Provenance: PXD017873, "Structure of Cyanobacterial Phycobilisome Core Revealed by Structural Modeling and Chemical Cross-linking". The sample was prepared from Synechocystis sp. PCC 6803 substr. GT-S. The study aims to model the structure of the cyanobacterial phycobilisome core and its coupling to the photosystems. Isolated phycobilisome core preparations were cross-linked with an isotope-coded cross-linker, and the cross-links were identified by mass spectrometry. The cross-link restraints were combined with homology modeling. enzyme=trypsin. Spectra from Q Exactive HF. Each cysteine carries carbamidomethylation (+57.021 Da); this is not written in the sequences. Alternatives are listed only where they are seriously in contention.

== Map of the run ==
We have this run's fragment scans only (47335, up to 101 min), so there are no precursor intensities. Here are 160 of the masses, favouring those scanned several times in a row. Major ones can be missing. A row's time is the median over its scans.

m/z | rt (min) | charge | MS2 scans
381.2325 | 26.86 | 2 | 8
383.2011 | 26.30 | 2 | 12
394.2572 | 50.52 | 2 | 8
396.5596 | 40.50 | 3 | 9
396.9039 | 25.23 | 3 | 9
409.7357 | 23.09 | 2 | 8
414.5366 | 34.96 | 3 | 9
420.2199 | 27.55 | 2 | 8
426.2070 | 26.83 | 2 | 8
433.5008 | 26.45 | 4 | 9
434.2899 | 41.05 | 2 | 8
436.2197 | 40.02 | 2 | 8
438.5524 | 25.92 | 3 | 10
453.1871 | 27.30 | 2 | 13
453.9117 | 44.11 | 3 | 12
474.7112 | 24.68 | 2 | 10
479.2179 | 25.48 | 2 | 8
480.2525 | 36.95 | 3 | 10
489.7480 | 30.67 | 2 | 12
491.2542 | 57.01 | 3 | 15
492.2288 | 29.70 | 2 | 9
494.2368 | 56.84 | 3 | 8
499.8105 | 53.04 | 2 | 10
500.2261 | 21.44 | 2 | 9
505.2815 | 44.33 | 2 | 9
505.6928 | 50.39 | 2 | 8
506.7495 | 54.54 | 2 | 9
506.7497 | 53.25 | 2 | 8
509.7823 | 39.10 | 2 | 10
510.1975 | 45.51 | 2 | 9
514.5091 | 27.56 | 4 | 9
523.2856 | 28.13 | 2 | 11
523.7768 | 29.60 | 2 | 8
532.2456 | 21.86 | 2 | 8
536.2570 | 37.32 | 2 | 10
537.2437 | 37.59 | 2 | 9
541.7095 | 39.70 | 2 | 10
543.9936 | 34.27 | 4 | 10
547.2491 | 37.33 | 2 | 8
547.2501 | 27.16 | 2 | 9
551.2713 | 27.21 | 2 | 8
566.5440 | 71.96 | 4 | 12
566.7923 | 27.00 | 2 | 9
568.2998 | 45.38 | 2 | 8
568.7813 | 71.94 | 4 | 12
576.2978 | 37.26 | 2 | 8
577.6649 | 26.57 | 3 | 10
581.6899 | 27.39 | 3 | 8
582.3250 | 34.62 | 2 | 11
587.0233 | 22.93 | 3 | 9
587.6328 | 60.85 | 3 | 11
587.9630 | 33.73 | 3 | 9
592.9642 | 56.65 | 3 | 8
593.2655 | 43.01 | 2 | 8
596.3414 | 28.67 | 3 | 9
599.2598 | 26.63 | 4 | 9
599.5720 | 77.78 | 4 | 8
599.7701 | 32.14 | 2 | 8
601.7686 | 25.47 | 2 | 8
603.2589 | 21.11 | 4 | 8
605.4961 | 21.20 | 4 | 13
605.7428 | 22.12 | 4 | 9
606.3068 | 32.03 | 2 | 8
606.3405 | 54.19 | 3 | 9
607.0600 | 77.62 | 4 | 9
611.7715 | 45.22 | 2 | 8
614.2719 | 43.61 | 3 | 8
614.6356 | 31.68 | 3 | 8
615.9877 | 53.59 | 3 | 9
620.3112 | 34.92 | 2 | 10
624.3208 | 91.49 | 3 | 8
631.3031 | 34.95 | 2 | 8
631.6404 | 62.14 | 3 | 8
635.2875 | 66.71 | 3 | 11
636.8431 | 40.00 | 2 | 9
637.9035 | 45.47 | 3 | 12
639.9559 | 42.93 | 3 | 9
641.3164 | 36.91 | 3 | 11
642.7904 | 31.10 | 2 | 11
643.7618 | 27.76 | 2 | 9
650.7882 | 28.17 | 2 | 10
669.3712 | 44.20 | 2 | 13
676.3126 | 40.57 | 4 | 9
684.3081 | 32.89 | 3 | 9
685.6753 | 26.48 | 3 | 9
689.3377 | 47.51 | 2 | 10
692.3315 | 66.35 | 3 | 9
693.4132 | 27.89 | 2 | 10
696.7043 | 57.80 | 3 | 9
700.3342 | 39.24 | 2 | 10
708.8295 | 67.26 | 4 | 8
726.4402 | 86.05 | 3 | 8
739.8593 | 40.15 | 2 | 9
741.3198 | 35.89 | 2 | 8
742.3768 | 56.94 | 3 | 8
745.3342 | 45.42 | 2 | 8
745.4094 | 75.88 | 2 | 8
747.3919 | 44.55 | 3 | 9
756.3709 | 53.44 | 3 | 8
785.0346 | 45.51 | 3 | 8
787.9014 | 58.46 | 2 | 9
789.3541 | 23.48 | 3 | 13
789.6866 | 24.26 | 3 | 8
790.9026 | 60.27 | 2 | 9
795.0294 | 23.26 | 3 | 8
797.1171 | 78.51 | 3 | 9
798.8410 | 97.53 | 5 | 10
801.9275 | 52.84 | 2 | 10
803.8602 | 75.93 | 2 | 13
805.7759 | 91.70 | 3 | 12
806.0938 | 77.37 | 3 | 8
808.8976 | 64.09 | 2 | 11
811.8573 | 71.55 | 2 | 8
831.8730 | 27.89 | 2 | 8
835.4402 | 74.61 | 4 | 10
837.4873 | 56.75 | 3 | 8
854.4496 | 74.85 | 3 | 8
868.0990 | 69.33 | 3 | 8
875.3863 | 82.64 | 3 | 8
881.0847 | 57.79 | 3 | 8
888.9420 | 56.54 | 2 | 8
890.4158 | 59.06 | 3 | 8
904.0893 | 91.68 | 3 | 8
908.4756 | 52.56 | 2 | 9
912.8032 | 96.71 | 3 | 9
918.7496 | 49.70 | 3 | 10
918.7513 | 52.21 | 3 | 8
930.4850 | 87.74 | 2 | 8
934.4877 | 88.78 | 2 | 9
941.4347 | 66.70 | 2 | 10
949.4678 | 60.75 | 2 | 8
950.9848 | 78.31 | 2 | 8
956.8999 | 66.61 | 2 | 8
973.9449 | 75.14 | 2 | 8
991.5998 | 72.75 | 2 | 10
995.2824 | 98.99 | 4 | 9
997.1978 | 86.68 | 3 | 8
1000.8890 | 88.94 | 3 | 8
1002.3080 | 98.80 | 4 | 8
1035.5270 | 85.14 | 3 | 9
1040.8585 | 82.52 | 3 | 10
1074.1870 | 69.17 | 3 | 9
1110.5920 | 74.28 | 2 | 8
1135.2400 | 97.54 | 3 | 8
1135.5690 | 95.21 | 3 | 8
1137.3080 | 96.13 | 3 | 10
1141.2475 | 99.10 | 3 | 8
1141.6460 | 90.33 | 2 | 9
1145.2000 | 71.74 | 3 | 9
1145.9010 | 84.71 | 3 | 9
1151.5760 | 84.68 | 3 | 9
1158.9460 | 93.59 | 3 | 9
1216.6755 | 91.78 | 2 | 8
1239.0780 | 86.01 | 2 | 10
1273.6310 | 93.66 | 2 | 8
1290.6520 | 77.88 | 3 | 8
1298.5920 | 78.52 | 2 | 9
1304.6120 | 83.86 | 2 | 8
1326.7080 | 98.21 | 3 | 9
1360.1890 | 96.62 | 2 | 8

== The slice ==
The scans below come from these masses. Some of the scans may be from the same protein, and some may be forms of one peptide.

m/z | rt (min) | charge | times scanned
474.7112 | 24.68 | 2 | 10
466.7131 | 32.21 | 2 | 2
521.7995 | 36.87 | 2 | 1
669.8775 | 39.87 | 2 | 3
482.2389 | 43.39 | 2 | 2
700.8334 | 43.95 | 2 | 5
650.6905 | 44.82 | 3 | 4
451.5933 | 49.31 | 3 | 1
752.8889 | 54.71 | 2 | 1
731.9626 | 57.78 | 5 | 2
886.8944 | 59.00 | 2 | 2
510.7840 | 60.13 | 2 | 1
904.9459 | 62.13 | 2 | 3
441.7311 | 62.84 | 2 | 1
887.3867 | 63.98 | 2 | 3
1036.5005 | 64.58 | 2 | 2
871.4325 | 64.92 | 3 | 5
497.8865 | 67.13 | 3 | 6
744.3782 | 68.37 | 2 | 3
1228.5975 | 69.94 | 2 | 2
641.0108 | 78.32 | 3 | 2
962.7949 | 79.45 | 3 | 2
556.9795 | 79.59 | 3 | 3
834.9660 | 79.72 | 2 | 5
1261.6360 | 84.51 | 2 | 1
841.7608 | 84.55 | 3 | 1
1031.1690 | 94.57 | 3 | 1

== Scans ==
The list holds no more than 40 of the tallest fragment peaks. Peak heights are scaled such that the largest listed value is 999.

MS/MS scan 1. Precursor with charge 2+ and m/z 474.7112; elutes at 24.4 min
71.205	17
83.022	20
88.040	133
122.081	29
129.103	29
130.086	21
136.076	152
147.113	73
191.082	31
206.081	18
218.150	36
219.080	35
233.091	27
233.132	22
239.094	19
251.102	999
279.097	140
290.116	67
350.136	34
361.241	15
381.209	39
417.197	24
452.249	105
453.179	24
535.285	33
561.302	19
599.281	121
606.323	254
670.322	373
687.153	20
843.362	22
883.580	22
Proposed peptides:
  DYAM(+15.99)AYAK - 99%
Protein: Ketol-acid reductoisomerase (NADP(+)) (ilvC, P29107)
Identified fragments: 88.040 a1+, 129.103 y1-H2O+, 130.086 y1-NH3+, 136.076 imm. Y, 147.113 y1+, 218.150 y2+, 219.080 internal AM(+15.99), 251.102 a2+, 279.097 b2+, 290.116 internal AM(+15.99)A, 350.136 b3+, 381.209 y3+, 417.197 y7++, 452.249 y4+, 453.179 internal YAM(+15.99)A, 535.285 y5-CH4SO+, 599.281 y5+, 606.323 y6-CH4SO+, 670.322 y6+

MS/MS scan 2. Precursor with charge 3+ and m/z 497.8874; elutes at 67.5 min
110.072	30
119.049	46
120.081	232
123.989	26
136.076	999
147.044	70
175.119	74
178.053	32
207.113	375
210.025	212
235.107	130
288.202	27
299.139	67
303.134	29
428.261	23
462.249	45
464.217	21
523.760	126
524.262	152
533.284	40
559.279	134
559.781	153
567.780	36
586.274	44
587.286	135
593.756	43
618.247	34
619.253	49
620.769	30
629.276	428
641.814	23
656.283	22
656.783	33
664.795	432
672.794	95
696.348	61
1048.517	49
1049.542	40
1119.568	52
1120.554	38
Proposed peptides: unidentified

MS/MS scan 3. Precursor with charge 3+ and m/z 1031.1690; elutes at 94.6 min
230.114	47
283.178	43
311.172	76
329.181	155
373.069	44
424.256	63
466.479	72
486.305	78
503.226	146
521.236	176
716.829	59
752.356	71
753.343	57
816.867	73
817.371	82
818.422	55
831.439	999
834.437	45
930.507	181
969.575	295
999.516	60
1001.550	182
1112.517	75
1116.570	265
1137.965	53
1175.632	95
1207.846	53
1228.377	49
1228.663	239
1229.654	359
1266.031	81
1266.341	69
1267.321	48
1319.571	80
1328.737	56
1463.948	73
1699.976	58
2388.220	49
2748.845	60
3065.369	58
Proposed peptides:
  GTSFGAPCAQENVLAEMVIDAVPSIEMVR - 90%
Protein: Glutamate-1-semialdehyde 2,1-aminomutase (hemL, Q55665)
Identified fragments: 503.226 b6-H2O+, 521.236 b6+, 831.439 y7+, 930.507 y8+, 1001.550 y9+, 1116.570 y10+, 1229.654 y11+, 1319.571 b13+, 1328.737 y12+

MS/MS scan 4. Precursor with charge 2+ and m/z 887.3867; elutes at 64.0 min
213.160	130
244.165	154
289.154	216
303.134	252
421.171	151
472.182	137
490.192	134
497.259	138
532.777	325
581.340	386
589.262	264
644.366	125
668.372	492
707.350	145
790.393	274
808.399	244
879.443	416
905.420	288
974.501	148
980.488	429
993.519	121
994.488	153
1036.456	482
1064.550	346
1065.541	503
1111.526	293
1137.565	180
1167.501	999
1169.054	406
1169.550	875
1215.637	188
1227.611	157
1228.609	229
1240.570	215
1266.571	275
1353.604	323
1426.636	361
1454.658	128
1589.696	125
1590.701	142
Proposed peptides:
  N(+0.98)GFTSVMMDGSLEADAK - 85%
Protein: Fructose-bisphosphate aldolase class 2 (fbaA, Q55664)
Identified fragments: 421.171 b4+, 490.192 b5-H2O+, 589.262 b6-H2O+, 790.393 y8+, 905.420 y9+, 1036.456 y10+, 1167.501 y11+, 1266.571 y12+, 1353.604 y13+, 1454.658 y14+

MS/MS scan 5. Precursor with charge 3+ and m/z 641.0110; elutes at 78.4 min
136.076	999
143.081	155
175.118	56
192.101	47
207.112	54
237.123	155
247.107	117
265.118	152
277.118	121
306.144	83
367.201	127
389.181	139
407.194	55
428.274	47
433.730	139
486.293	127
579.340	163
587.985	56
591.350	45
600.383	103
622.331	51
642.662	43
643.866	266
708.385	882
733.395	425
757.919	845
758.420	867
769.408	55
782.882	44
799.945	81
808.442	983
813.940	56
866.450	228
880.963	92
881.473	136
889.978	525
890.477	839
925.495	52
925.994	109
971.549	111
Proposed peptides:
  AAYTVEEFVQLLERPR - 99%
Protein: 6-phosphogluconate dehydrogenase, decarboxylating (gnd, P52208)
Identified fragments: 136.076 imm. Y, 143.081 b2+, 175.118 y1+, 237.123 internal YT-CO, 247.107 internal YT-H2O, 265.118 internal YT, 277.118 internal EF, 306.144 b3+, 389.181 b4-H2O+, 407.194 b4+, 428.274 y3+, 579.340 y9++, 643.866 y10++, 708.385 y11++, 757.919 y12++, 758.420 y12++ iso1, 808.442 y13++, 880.963 y14-H2O++, 881.473 y14-NH3++, 889.978 y14++, 890.477 y14++ iso1, 925.495 y15++, 925.994 y15++ iso1

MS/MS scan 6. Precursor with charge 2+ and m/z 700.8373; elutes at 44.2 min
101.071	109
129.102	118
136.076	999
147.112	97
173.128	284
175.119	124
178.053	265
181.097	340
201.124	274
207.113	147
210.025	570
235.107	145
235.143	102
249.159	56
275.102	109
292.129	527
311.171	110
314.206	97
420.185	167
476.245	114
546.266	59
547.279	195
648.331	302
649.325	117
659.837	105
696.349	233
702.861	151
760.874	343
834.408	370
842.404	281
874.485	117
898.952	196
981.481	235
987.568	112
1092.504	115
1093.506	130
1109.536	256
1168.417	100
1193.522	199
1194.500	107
Proposed peptides:
  YQQFWTAGNASK - 90%
Protein: Fructose-bisphosphate aldolase class 2 (fbaA, Q55664)
Identified fragments: 101.071 imm. Q, 129.102 y1-H2O+, 136.076 imm. Y, 147.112 y1+, 275.102 b2-NH3+, 292.129 b2+, 420.185 b3+, 476.245 y5+, 546.266 y10-H2O++, 547.279 y6+, 648.331 y7+, 834.408 y8+, 981.481 y9+, 1092.504 y10-NH3+, 1093.506 y10-NH3+ iso1, 1109.536 y10+

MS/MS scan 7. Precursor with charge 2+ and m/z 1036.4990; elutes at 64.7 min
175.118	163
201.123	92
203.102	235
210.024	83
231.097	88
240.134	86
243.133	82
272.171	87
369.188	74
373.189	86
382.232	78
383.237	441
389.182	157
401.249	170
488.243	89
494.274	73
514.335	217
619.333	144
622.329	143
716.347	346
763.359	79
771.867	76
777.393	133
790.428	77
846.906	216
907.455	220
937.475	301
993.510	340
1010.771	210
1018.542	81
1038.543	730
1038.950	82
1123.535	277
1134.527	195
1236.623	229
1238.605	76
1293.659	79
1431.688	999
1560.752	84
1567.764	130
Proposed peptides:
  VAHSVGASVEGELGCLGSLET - 90%
Protein: Fructose-bisphosphate aldolase class 2 (fbaA, Q55664)
Identified fragments: 231.097 y2-H2O+, 488.243 y5-H2O+, 494.274 b5+, 619.333 y6+, 622.329 b7+, 790.428 b9-H2O+, 846.906 b18-H2O++, 937.475 b10+, 1123.535 b12+, 1236.623 b13+, 1293.659 b14+, 1560.752 y16-H2O+

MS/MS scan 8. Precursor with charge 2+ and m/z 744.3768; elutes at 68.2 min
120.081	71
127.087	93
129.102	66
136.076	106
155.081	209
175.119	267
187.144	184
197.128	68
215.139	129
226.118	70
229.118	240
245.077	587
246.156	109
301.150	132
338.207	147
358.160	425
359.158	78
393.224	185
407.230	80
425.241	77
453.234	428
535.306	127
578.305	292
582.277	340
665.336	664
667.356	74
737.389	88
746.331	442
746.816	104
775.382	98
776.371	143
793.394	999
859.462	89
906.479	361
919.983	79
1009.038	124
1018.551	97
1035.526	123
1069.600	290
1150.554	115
Proposed peptides:
  (-17.03)-QILDEIQSGQFAR - 99%
Protein: Ketol-acid reductoisomerase (NADP(+)) (ilvC, P29107)
Identified fragments: 120.081 imm. F, 175.119 y1+, 197.128 a2+, 229.118 internal LD, 245.077 internal DE, 246.156 y2+, 338.207 b3+, 358.160 internal LDE, 393.224 y3+, 425.241 a4+, 453.234 b4+, 578.305 y5+, 582.277 b5+, 665.336 y6+, 775.382 y7-H2O+, 776.371 y7-NH3+, 793.394 y7+, 906.479 y8+, 1035.526 y9+, 1150.554 y10+

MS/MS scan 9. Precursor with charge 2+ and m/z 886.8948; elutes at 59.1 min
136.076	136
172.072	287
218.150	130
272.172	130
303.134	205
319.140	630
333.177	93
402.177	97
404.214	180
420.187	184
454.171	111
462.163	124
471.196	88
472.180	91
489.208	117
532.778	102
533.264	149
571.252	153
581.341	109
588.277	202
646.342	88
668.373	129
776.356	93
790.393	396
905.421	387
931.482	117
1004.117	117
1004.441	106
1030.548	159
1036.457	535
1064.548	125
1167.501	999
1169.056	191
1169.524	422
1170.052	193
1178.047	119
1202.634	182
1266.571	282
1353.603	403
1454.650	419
Relative to scan 4, the neutral mass is about 0.98 Da lighter. The peaks in common include that scan's y8+, y9+, y10+, y11+, y12+, y13+ and y14+. Shifted by that mass: scan 4's b4+ to 420.187.
Proposed peptides:
  NGFTSVMMDGSLEADAK - 99%
Protein: Fructose-bisphosphate aldolase class 2 (fbaA, Q55664)
Identified fragments: 172.072 b2+, 218.150 y2+, 319.140 b3+, 333.177 y3+, 402.177 b4-H2O+, 404.214 y4+, 420.187 b4+, 489.208 b5-H2O+, 588.277 b6-H2O+, 646.342 y6+, 790.393 y8+, 905.421 y9+, 1036.457 y10+, 1167.501 y11+, 1266.571 y12+, 1353.603 y13+, 1454.650 y14+

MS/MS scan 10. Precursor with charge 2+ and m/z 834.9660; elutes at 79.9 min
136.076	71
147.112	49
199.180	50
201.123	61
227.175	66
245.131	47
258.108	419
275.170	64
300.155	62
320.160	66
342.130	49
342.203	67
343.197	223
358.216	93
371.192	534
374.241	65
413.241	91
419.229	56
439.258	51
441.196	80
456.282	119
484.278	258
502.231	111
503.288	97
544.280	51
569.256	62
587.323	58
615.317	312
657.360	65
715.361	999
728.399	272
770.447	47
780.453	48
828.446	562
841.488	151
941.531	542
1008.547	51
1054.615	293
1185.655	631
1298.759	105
Proposed peptides:
  AADLIMILLPDEVQK - 99%
Protein: Ketol-acid reductoisomerase (NADP(+)) (ilvC, P29107)
Identified fragments: 147.112 y1+, 199.180 internal LI-CO, 227.175 internal LI, 245.131 internal IM, 258.108 b3+, 275.170 y2+, 300.155 internal ADL, 342.130 internal PDE, 342.203 internal DLI, 343.197 a4+, 358.216 internal LIM, 371.192 b4+, 374.241 y3+, 413.241 internal ADLI, 439.258 internal LLPD, 441.196 internal PDEV, 456.282 a5+, 484.278 b5+, 503.288 y4+, 569.256 internal PDEVQ, 587.323 a6+, 615.317 b6+, 715.361 y6+, 728.399 b7+, 828.446 y7+, 841.488 b8+, 941.531 y8+, 1054.615 y9+, 1185.655 y10+

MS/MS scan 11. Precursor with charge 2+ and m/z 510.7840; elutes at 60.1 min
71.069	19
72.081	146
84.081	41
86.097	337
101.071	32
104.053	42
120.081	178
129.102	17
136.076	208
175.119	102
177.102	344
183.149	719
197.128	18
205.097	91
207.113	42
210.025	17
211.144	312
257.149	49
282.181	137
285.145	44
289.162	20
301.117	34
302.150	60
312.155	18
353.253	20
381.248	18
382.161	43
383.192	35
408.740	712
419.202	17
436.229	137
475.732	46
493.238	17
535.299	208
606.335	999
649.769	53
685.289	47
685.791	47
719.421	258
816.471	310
Proposed peptides:
  GFPIAVFNR - 99%
Protein: 6-phosphogluconate dehydrogenase, decarboxylating (gnd, P52208)
Identified fragments: 72.081 imm. V, 86.097 imm. L/I, 120.081 imm. F, 175.119 y1+, 177.102 a2+, 183.149 internal PI-CO, 205.097 b2+, 211.144 internal PI, 282.181 internal PIA, 289.162 y2+, 302.150 b3+, 381.248 internal PIAV, 408.740 y7++, 419.202 y3-NH3+, 436.229 y3+, 535.299 y4+, 606.335 y5+, 719.421 y6+, 816.471 y7+

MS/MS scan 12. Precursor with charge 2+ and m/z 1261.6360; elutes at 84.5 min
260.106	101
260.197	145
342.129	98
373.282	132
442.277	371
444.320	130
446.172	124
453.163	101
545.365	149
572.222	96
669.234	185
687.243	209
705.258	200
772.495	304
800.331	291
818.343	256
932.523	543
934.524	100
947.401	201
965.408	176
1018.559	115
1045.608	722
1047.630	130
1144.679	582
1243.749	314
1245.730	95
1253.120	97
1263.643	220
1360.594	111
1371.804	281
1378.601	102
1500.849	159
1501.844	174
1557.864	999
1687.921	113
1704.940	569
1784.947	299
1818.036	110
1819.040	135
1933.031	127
Proposed peptides:
  EETETDLFGEQVVLCGGLTALIK - 99%
Protein: Ketol-acid reductoisomerase (NADP(+)) (ilvC, P29107)
Identified fragments: 260.197 y2+, 342.129 b3-H2O+, 373.282 y3+, 444.320 y4+, 545.365 y5+, 572.222 b5-H2O+, 687.243 b6-H2O+, 705.258 b6+, 772.495 y8+, 800.331 b7-H2O+, 818.343 b7+, 932.523 y9+, 947.401 b8-H2O+, 965.408 b8+, 1045.608 y10+, 1144.679 y11+, 1243.749 y12+, 1253.120 prec-NH3++, 1360.594 b12-H2O+, 1371.804 y13+, 1378.601 b12+, 1500.849 y14+, 1501.844 y14+ iso1, 1557.864 y15+, 1687.921 y16-NH3+, 1704.940 y16+, 1818.036 y17+, 1819.040 y17+ iso1, 1933.031 y18+

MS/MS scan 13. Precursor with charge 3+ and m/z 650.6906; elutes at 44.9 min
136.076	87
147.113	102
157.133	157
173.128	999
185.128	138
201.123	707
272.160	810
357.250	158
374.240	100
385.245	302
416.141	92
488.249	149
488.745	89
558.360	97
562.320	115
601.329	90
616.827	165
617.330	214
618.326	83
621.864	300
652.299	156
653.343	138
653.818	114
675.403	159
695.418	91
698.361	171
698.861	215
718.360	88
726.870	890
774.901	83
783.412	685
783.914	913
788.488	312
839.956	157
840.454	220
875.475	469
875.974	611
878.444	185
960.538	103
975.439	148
Proposed peptides:
  TVAIIGYGSQGHAHALNLK - 99%
Protein: Ketol-acid reductoisomerase (NADP(+)) (ilvC, P29107)
Identified fragments: 136.076 imm. Y, 147.113 y1+, 157.133 internal AI-CO, 173.128 a2+, 185.128 internal AI, 201.123 b2+, 272.160 b3+, 357.250 a4+, 374.240 y3+, 385.245 b4+, 558.360 y5+, 616.827 y12++, 617.330 y12++ iso1, 695.418 y6+, 698.361 y13++, 698.861 y13++ iso1, 718.360 y14-NH3++, 726.870 y14++, 774.901 y15-NH3++, 783.412 y15++, 783.914 y15++ iso1, 839.956 y16++, 840.454 y16++ iso1, 875.475 y17++, 875.974 y17++ iso1, 960.538 y9+

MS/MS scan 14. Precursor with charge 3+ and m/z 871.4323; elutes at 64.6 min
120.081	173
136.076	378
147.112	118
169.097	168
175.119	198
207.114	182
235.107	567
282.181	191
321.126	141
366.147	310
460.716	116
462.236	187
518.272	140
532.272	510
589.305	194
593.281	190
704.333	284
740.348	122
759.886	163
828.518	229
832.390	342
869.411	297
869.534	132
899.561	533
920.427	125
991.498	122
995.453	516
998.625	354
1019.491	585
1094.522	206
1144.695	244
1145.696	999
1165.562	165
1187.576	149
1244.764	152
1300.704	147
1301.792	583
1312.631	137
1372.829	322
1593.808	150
Proposed peptides:
  RTYEQGQGVPALFAVYQDASGQAR - 99%
Protein: Ketol-acid reductoisomerase (NADP(+)) (ilvC, P29107)
Identified fragments: 120.081 imm. F, 136.076 imm. Y, 175.119 y1+, 282.181 internal PAL, 460.716 b8++, 462.236 internal AVYQ, 518.272 y5+, 589.305 y6+, 704.333 y7+, 759.886 b14++, 832.390 y8+, 920.427 b8+, 991.498 a9+, 995.453 y9+, 1019.491 b9+, 1094.522 y10+, 1165.562 y11+, 1187.576 b11+, 1312.631 y12+, 1593.808 y15+

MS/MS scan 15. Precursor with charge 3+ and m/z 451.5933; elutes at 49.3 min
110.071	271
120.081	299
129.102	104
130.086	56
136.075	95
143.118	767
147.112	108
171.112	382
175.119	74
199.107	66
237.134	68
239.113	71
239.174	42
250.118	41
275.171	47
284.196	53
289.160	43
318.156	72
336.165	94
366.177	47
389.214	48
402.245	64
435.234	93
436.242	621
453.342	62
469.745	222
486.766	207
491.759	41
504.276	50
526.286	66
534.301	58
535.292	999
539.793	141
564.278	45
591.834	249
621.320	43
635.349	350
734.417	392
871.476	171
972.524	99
Proposed peptides: unidentified

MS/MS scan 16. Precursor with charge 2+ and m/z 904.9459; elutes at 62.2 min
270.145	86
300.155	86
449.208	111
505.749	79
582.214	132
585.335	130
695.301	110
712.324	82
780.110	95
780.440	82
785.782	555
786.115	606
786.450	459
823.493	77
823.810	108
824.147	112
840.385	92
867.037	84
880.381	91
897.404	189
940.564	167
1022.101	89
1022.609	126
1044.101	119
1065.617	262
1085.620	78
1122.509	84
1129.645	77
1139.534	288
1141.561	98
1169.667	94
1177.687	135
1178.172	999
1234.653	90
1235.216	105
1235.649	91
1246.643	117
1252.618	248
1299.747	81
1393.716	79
Proposed peptides:
  ASQEFGYDVNLPEIAR - 60%
Protein: 6-phosphogluconate dehydrogenase, decarboxylating (gnd, P52208), if the peptide is right
Identified fragments: 585.335 y5+, 1246.643 y11+, 1393.716 y12+

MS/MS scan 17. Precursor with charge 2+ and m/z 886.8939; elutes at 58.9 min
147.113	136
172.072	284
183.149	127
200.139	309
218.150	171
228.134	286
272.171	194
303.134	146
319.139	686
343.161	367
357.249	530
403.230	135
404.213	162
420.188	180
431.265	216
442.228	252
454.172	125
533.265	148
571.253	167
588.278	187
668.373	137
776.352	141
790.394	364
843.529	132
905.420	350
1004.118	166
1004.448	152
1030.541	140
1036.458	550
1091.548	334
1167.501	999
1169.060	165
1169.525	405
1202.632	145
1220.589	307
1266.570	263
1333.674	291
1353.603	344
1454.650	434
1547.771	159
Same precursor as scan 9 and at about the same time. The peaks in common include scan 9's y4+, y8+, y9+, y10+, y11+, y12+, y13+ and y14+.
Proposed peptides:
  NGFTSVMMDGSLEADAK - 99%
Protein: Fructose-bisphosphate aldolase class 2 (fbaA, Q55664)
Identified fragments: 147.113 y1+, 172.072 b2+, 200.139 y2-H2O+, 218.150 y2+, 319.139 b3+, 404.213 y4+, 420.188 b4+, 588.278 b6-H2O+, 790.394 y8+, 905.420 y9+, 1036.458 y10+, 1167.501 y11+, 1266.570 y12+, 1353.603 y13+, 1454.650 y14+

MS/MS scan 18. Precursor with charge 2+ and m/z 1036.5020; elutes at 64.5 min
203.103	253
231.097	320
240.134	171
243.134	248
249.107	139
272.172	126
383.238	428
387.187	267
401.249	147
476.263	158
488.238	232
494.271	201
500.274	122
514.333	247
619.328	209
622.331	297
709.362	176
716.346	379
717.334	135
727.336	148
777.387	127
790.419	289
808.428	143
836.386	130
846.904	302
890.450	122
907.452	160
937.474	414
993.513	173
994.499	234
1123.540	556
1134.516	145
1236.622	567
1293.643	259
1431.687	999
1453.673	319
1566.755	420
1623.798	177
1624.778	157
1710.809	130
The same precursor as scan 7 and at about the same time. Shared peaks include that scan's b5+, b7+, b10+, b12+, b13+, b14+ and y6+.
Proposed peptides:
  VAHSVGASVEGELGCLGSLET - 99%
Protein: Fructose-bisphosphate aldolase class 2 (fbaA, Q55664)
Identified fragments: 231.097 y2-H2O+, 243.134 internal EL, 249.107 y2+, 387.187 internal ASVE, 476.263 b5-H2O+, 488.238 y5-H2O+, 494.271 b5+, 619.328 y6+, 622.331 b7+, 709.362 b8+, 727.336 b15++, 790.419 b9-H2O+, 808.428 b9+, 836.386 y8+, 846.904 b18-H2O++, 937.474 b10+, 994.499 b11+, 1123.540 b12+, 1236.622 b13+, 1293.643 b14+, 1453.673 b15+, 1566.755 b16+, 1710.809 b18+

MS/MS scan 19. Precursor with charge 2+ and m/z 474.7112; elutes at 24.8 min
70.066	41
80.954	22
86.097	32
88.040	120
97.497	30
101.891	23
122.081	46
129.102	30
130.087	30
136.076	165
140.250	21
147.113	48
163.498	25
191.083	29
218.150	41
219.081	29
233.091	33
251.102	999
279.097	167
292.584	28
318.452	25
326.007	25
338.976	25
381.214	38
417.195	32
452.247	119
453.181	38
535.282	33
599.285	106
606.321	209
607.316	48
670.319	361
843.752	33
Same precursor as scan 1 and at about the same time. The peaks in common include scan 1's b2+, y1+, y2+, y3+, y4+, y5+, y6+ and y7++.
Proposed peptides:
  DYAM(+15.99)AYAK - 99%
Protein: Ketol-acid reductoisomerase (NADP(+)) (ilvC, P29107)
Identified fragments: 88.040 a1+, 129.102 y1-H2O+, 130.087 y1-NH3+, 136.076 imm. Y, 147.113 y1+, 191.083 internal AM(+15.99)-CO, 218.150 y2+, 219.081 internal AM(+15.99), 251.102 a2+, 279.097 b2+, 381.214 y3+, 417.195 y7++, 452.247 y4+, 453.181 internal YAM(+15.99)A, 535.282 y5-CH4SO+, 599.285 y5+, 606.321 y6-CH4SO+, 670.319 y6+

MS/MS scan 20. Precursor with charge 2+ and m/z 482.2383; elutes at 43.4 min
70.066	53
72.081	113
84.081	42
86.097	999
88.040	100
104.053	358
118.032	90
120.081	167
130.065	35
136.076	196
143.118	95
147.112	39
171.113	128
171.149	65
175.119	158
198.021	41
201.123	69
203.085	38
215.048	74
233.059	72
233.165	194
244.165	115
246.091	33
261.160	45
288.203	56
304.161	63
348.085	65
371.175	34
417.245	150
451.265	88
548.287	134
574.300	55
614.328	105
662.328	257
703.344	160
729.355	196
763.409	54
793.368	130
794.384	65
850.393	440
Proposed peptides:
  LGMNMIER - 90%
Protein: Thylakoid-associated single-stranded DNA-binding protein slr1034 (slr1034, P73145)
Identified fragments: 86.097 imm. L/I, 104.053 imm. M, 143.118 a2+, 171.113 b2+, 175.119 y1+, 246.091 internal MN, 304.161 y2+, 417.245 y3+, 548.287 y4+, 662.328 y5+, 793.368 y6+, 850.393 y7+

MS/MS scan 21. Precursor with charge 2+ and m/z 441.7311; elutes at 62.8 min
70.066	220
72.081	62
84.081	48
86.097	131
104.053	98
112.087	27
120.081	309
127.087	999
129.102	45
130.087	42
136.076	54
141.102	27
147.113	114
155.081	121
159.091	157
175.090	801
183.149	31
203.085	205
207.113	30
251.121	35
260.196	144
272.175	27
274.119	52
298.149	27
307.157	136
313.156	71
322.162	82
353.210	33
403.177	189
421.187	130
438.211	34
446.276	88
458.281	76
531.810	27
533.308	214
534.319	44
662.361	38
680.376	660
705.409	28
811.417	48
Proposed peptides:
  AMFSWLK - 99%
Protein: Ketol-acid reductoisomerase (NADP(+)) (ilvC, P29107)
Identified fragments: 84.081 imm. K-NH3, 86.097 imm. L/I, 104.053 imm. M, 120.081 imm. F, 129.102 y1-H2O+, 130.087 y1-NH3+, 147.113 y1+, 159.091 imm. W, 175.090 a2+, 203.085 b2+, 260.196 y2+, 274.119 internal SW, 322.162 a3+, 403.177 internal FSW-H2O, 421.187 internal FSW, 446.276 y3+, 533.308 y4+, 662.361 y5-H2O+, 680.376 y5+, 811.417 y6+

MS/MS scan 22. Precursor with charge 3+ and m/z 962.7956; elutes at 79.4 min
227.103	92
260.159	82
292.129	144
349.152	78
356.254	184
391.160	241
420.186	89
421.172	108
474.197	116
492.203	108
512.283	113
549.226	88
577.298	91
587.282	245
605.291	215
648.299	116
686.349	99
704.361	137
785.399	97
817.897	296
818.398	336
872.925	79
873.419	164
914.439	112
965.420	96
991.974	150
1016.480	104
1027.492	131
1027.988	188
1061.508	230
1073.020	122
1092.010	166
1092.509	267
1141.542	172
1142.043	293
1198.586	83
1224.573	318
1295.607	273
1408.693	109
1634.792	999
Proposed peptides:
  AGFDTLVEAGYQPELAYFECLHEVK - 99%
Protein: Ketol-acid reductoisomerase (NADP(+)) (ilvC, P29107)
Identified fragments: 227.103 internal PE, 292.129 internal YQ, 349.152 internal GYQ, 391.160 b4+, 420.186 internal AGYQ, 421.172 internal GFDT, 474.197 b5-H2O+, 512.283 y4+, 577.298 a6+, 587.282 b6-H2O+, 605.291 b6+, 686.349 b7-H2O+, 704.361 b7+, 785.399 y6+, 817.897 y13++, 818.398 y13++ iso1, 872.925 y14-H2O++, 873.419 y14-NH3++, 914.439 y7+, 991.974 y16++, 1027.492 y17++, 1027.988 y17++ iso1, 1061.508 y8+, 1092.010 y18++, 1092.509 y18++ iso1, 1141.542 y19++, 1142.043 y19++ iso1, 1224.573 y9+, 1295.607 y10+, 1408.693 y11+, 1634.792 y13+

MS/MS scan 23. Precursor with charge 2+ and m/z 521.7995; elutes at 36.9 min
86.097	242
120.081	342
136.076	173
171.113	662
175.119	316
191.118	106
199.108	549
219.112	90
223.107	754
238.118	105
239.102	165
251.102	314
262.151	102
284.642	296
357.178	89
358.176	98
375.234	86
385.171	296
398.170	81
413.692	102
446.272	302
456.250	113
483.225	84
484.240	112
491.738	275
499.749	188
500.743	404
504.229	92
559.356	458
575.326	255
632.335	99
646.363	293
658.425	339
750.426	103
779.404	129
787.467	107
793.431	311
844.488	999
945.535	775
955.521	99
Proposed peptides:
  PTGEVLAISR - 99%
Protein: Fructose-bisphosphate aldolase class 2 (fbaA, Q55664)
Identified fragments: 86.097 imm. L/I, 171.113 a2+, 175.119 y1+, 199.108 b2+, 238.118 b3-H2O+, 262.151 y2+, 357.178 a4+, 375.234 y3+, 385.171 b4+, 446.272 y4+, 484.240 b5+, 559.356 y5+, 658.425 y6+, 787.467 y7+, 844.488 y8+, 945.535 y9+

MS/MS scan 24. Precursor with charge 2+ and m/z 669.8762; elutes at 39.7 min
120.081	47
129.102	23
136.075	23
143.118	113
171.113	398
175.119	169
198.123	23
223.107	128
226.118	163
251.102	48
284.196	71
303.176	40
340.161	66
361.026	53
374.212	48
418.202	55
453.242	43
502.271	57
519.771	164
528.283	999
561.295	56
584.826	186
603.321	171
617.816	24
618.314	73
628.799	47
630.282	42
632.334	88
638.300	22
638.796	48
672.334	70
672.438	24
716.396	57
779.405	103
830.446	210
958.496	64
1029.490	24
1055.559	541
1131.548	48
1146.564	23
Proposed peptides:
  AVLPQNLTQAQR - 99%
Protein: 6-phosphogluconate dehydrogenase, decarboxylating (gnd, P52208)
Identified fragments: 143.118 a2+, 171.113 b2+, 175.119 y1+, 198.123 internal PQ-CO, 226.118 internal PQ, 284.196 b3+, 303.176 y2+, 340.161 internal PQN, 374.212 y3+, 453.242 internal LPQN, 502.271 y4+, 519.771 y9-NH3++, 528.283 y9++, 584.826 y10++, 603.321 y5+, 716.396 y6+, 830.446 y7+, 958.496 y8+, 1055.559 y9+

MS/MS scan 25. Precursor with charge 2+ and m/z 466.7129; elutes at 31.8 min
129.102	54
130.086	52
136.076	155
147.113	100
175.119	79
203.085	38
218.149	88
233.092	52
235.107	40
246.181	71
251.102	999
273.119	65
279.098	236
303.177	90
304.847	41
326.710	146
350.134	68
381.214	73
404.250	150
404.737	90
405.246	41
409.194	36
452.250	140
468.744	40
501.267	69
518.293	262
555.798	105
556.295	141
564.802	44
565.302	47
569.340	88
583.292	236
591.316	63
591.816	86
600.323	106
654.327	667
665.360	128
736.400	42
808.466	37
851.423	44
Against scan 1, the neutral mass is about 16.00 Da lighter. Recurring here: scan 1's b2+, b3+, y1+, y2+, y3+ and y4+. Moved by the same mass: that scan's y5+ to 583.292, y6+ to 654.327.
Proposed peptides:
  DYAMAYAK - 99%
Protein: Ketol-acid reductoisomerase (NADP(+)) (ilvC, P29107)
Identified fragments: 129.102 y1-H2O+, 130.086 y1-NH3+, 136.076 imm. Y, 147.113 y1+, 203.085 internal AM, 218.149 y2+, 235.107 internal YA, 251.102 a2+, 279.098 b2+, 350.134 b3+, 381.214 y3+, 452.250 y4+, 583.292 y5+, 654.327 y6+

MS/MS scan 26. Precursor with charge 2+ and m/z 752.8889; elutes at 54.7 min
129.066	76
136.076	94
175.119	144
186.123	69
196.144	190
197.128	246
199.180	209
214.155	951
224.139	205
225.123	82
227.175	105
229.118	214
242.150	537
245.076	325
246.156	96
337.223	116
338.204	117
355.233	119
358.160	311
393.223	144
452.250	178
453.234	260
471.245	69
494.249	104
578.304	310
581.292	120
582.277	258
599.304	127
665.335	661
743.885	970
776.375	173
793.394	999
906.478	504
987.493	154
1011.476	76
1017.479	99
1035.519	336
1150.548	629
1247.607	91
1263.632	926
Against scan 8, this peptide measures about 17.02 Da heavier. Recurring here: that scan's y2+, y3+, y5+, y6+, y7+, y8+, y9+ and y10+. Moved by the same mass: scan 8's b3+ to 355.233, b5+ to 599.304.
Proposed peptides:
  QILDEIQSGQFAR - 99%
Protein: Ketol-acid reductoisomerase (NADP(+)) (ilvC, P29107)
Identified fragments: 175.119 y1+, 199.180 internal IL-CO, 214.155 a2+, 224.139 b2-H2O+, 225.123 b2-NH3+, 227.175 internal IL, 229.118 internal LD, 242.150 b2+, 245.076 internal DE, 246.156 y2+, 337.223 b3-H2O+, 338.204 b3-NH3+, 355.233 b3+, 358.160 internal LDE, 393.223 y3+, 452.250 b4-H2O+, 453.234 b4-NH3+, 471.245 internal ILDE, 578.304 y5+, 581.292 b5-H2O+, 582.277 b5-NH3+, 599.304 b5+, 665.335 y6+, 743.885 prec-H2O++, 776.375 y7-NH3+, 793.394 y7+, 906.478 y8+, 1035.519 y9+, 1150.548 y10+, 1263.632 y11+

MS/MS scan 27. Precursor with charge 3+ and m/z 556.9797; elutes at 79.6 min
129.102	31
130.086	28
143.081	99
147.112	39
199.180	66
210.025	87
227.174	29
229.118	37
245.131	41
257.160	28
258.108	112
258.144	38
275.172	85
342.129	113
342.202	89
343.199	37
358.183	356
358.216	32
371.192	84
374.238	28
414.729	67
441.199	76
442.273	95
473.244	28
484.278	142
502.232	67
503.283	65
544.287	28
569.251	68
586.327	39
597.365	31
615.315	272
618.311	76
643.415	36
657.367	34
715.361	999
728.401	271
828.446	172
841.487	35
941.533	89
The same neutral mass as scan 10, in a different charge state and at about the same time. Recurring here: that scan's b8+, y1+, y2+, y3+, y4+, y6+, y7+ and y8+.
Proposed peptides:
  AADLIMILLPDEVQK - 99%
Protein: Ketol-acid reductoisomerase (NADP(+)) (ilvC, P29107)
Identified fragments: 129.102 y1-H2O+, 130.086 y1-NH3+, 143.081 b2+, 147.112 y1+, 199.180 internal LI-CO, 227.174 internal LI, 229.118 internal DL, 245.131 internal IM, 257.160 y2-H2O+, 258.108 b3+, 258.144 y2-NH3+, 275.172 y2+, 342.129 internal PDE, 342.202 internal DLI, 343.199 a4+, 358.183 y6++, 358.216 internal LIM, 371.192 b4+, 374.238 y3+, 414.729 y7++, 441.199 internal PDEV, 473.244 internal DLIM, 484.278 b5+, 503.283 y4+, 615.315 b6+, 618.311 y5+, 715.361 y6+, 728.401 b7+, 828.446 y7+, 841.487 b8+, 941.533 y8+

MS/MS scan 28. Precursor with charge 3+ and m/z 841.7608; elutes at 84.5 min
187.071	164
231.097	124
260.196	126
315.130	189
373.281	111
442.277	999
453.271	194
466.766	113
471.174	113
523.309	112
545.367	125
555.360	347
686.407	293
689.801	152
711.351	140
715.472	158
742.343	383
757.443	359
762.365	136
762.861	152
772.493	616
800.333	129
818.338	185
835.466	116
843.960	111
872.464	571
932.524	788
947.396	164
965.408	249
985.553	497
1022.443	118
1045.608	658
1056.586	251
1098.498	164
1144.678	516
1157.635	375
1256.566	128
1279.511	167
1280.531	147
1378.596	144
Proposed peptides:
  EETETDLFGEQVVLCGGLTALIK selected as M+1 - 99%
Protein: Ketol-acid reductoisomerase (NADP(+)) (ilvC, P29107)
Identified fragments: 187.071 internal GE, 231.097 a2+, 260.196 y2+, 315.130 internal GEQ, 373.281 y3+, 466.766 y9++, 471.174 b4-H2O+, 523.309 y10++, 545.367 y5+, 686.407 y13++, 715.472 y7+, 772.493 y8+, 800.333 b7-H2O+, 818.338 b7+, 843.960 y16-H2O++, 932.524 y9+, 947.396 b8-H2O+, 965.408 b8+, 1022.443 b9+, 1045.608 y10+, 1144.678 y11+, 1378.596 b12+

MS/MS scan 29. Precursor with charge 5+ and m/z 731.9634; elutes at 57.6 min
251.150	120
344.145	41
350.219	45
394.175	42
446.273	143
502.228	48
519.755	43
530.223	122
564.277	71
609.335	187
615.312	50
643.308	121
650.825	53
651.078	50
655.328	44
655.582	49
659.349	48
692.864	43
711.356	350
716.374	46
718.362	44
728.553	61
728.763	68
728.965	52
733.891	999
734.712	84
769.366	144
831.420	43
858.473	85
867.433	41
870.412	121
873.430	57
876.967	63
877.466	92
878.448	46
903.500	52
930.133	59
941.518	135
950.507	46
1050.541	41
Proposed peptides:
  HLVLGAVETYPHIPIAMHQDHGNSPATCYSAIR - 90%
Protein: Fructose-bisphosphate aldolase class 2 (fbaA, Q55664)
Identified fragments: 251.150 b2+, 350.219 b3+, 446.273 y4+, 519.755 y9++, 609.335 y5+, 659.349 b12++, 728.553 prec-NH3^5, 769.366 y6+, 870.412 y7+, 873.430 b24+++

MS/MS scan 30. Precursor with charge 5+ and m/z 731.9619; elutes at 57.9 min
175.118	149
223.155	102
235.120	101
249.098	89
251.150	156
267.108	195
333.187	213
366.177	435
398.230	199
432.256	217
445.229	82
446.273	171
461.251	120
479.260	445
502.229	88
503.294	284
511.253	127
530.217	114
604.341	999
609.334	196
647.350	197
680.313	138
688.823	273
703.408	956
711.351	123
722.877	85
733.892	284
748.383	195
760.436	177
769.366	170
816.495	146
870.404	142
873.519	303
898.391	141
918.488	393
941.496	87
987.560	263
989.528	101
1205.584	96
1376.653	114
Same precursor as scan 29 and at about the same time. The peaks in common include that scan's b2+, y4+, y5+, y6+ and y7+.
Proposed peptides:
  HLVLGAVETYPHIPIAMHQDHGNSPATCYSAIR - 60%
Protein: Fructose-bisphosphate aldolase class 2 (fbaA, Q55664), if the peptide is right
Identified fragments: 175.118 y1+, 223.155 a2+, 251.150 b2+, 446.273 y4+, 609.334 y5+, 769.366 y6+, 870.404 y7+, 898.391 y16-H2O++

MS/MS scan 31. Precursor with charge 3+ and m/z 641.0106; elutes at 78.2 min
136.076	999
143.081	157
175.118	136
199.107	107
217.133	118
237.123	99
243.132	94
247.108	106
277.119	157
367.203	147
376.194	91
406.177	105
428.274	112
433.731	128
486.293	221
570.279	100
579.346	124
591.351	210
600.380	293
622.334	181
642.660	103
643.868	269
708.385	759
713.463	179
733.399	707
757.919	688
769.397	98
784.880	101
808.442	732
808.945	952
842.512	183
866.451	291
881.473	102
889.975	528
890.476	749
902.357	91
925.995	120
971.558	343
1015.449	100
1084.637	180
The same precursor as scan 5 and at about the same time. Shared peaks include that scan's y1+, y3+, y9++, y10++, y11++, y12++, y13++ and y14++.
Proposed peptides:
  AAYTVEEFVQLLERPR - 99%
Protein: 6-phosphogluconate dehydrogenase, decarboxylating (gnd, P52208)
Identified fragments: 136.076 imm. Y, 143.081 b2+, 175.118 y1+, 243.132 internal LE, 277.119 internal EF, 428.274 y3+, 579.346 y9++, 643.868 y10++, 708.385 y11++, 757.919 y12++, 808.442 y13++, 808.945 y13++ iso1, 881.473 y14-NH3++, 889.975 y14++, 890.476 y14++ iso1

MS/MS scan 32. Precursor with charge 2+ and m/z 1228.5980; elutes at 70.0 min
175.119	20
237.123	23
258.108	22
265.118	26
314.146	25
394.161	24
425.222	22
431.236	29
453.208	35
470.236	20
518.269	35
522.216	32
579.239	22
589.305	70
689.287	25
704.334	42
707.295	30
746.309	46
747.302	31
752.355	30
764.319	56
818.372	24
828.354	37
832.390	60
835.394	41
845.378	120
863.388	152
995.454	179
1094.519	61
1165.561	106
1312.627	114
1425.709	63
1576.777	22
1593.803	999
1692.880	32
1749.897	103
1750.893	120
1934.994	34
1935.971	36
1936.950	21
Compared with scan 14, this peptide measures about 156.09 Da lighter. The peaks in common include that scan's y6+, y7+, y8+, y9+, y10+, y11+, y12+ and y15+. Shifted by that mass: that scan's b8+ to 764.319 (b7+ here), b9+ to 863.388 (b8+ here).
Proposed peptides:
  TYEQGQGVPALFAVYQDASGQAR - 99%
Protein: Ketol-acid reductoisomerase (NADP(+)) (ilvC, P29107)
Identified fragments: 175.119 y1+, 237.123 a2+, 258.108 internal EQ, 265.118 b2+, 314.146 internal QGQ, 394.161 b3+, 431.236 y4+, 518.269 y5+, 522.216 b4+, 579.239 b5+, 589.305 y6+, 689.287 b6-H2O+, 704.334 y7+, 707.295 b6+, 746.309 b7-H2O+, 747.302 b7-NH3+, 764.319 b7+, 832.390 y8+, 835.394 a8+, 845.378 b8-H2O+, 863.388 b8+, 995.454 y9+, 1094.519 y10+, 1165.561 y11+, 1312.627 y12+, 1425.709 y13+, 1576.777 y15-NH3+, 1593.803 y15+, 1692.880 y16+, 1749.897 y17+, 1750.893 y17+ iso1

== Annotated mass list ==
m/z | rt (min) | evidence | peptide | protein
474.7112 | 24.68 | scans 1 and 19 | DYAM(+15.99)AYAK | ilvC
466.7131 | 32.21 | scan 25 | DYAMAYAK | ilvC
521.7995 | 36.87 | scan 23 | PTGEVLAISR | fbaA
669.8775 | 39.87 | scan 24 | AVLPQNLTQAQR | gnd
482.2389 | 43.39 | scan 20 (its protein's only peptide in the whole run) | LGMNMIER | slr1034 (rests on one peptide)
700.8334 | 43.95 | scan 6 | YQQFWTAGNASK | fbaA
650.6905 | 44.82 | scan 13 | TVAIIGYGSQGHAHALNLK | ilvC
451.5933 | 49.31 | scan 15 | unknown | -
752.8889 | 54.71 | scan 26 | QILDEIQSGQFAR | ilvC
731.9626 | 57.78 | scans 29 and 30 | HLVLGAVETYPHIPIAMHQDHGNSPATCYSAIR | fbaA
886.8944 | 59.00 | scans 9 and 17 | NGFTSVMMDGSLEADAK | fbaA
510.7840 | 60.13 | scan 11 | GFPIAVFNR | gnd
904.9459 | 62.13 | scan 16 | ASQEFGYDVNLPEIAR (uncertain) | gnd, if the peptide is right
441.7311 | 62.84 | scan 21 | AMFSWLK | ilvC
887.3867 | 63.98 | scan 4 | N(+0.98)GFTSVMMDGSLEADAK | fbaA
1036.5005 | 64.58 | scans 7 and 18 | VAHSVGASVEGELGCLGSLET | fbaA
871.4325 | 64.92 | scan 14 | RTYEQGQGVPALFAVYQDASGQAR | ilvC
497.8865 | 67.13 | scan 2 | unknown | -
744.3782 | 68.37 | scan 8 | (-17.03)-QILDEIQSGQFAR | ilvC
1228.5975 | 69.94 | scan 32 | TYEQGQGVPALFAVYQDASGQAR | ilvC
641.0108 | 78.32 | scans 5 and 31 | AAYTVEEFVQLLERPR | gnd
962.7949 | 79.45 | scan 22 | AGFDTLVEAGYQPELAYFECLHEVK | ilvC
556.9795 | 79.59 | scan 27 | AADLIMILLPDEVQK | ilvC
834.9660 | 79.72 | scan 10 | AADLIMILLPDEVQK | ilvC
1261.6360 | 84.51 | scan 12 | EETETDLFGEQVVLCGGLTALIK | ilvC
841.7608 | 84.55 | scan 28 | EETETDLFGEQVVLCGGLTALIK selected as M+1 | ilvC
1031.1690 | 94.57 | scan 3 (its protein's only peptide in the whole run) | GTSFGAPCAQENVLAEMVIDAVPSIEMVR | hemL (rests on one peptide)

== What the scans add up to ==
- Scans 1, 8, 10, 12, 13, 14, 19, 21, 22, 25, 26, 27, 28 and 32: 9 peptides of Ketol-acid reductoisomerase (NADP(+)) (ilvC, P29107). These scans cover residues 19-37, 73-87, 139-170, 186-233, 277-289 and 323-329 of its 331 residues.
- Scans 4, 6, 7, 9, 17, 18, 23 and 29: 5 peptides of Fructose-bisphosphate aldolase class 2 (fbaA, Q55664). These scans cover residues 64-113, 131-151, 207-216 and 320-331 of its 359 residues. Scan 30 may belong here too.
- Scans 5, 11, 24 and 31: 3 peptides of 6-phosphogluconate dehydrogenase, decarboxylating (gnd, P52208). These scans cover residues 33-41, 61-76 and 446-457 of its 482 residues. Scan 16 may belong here too.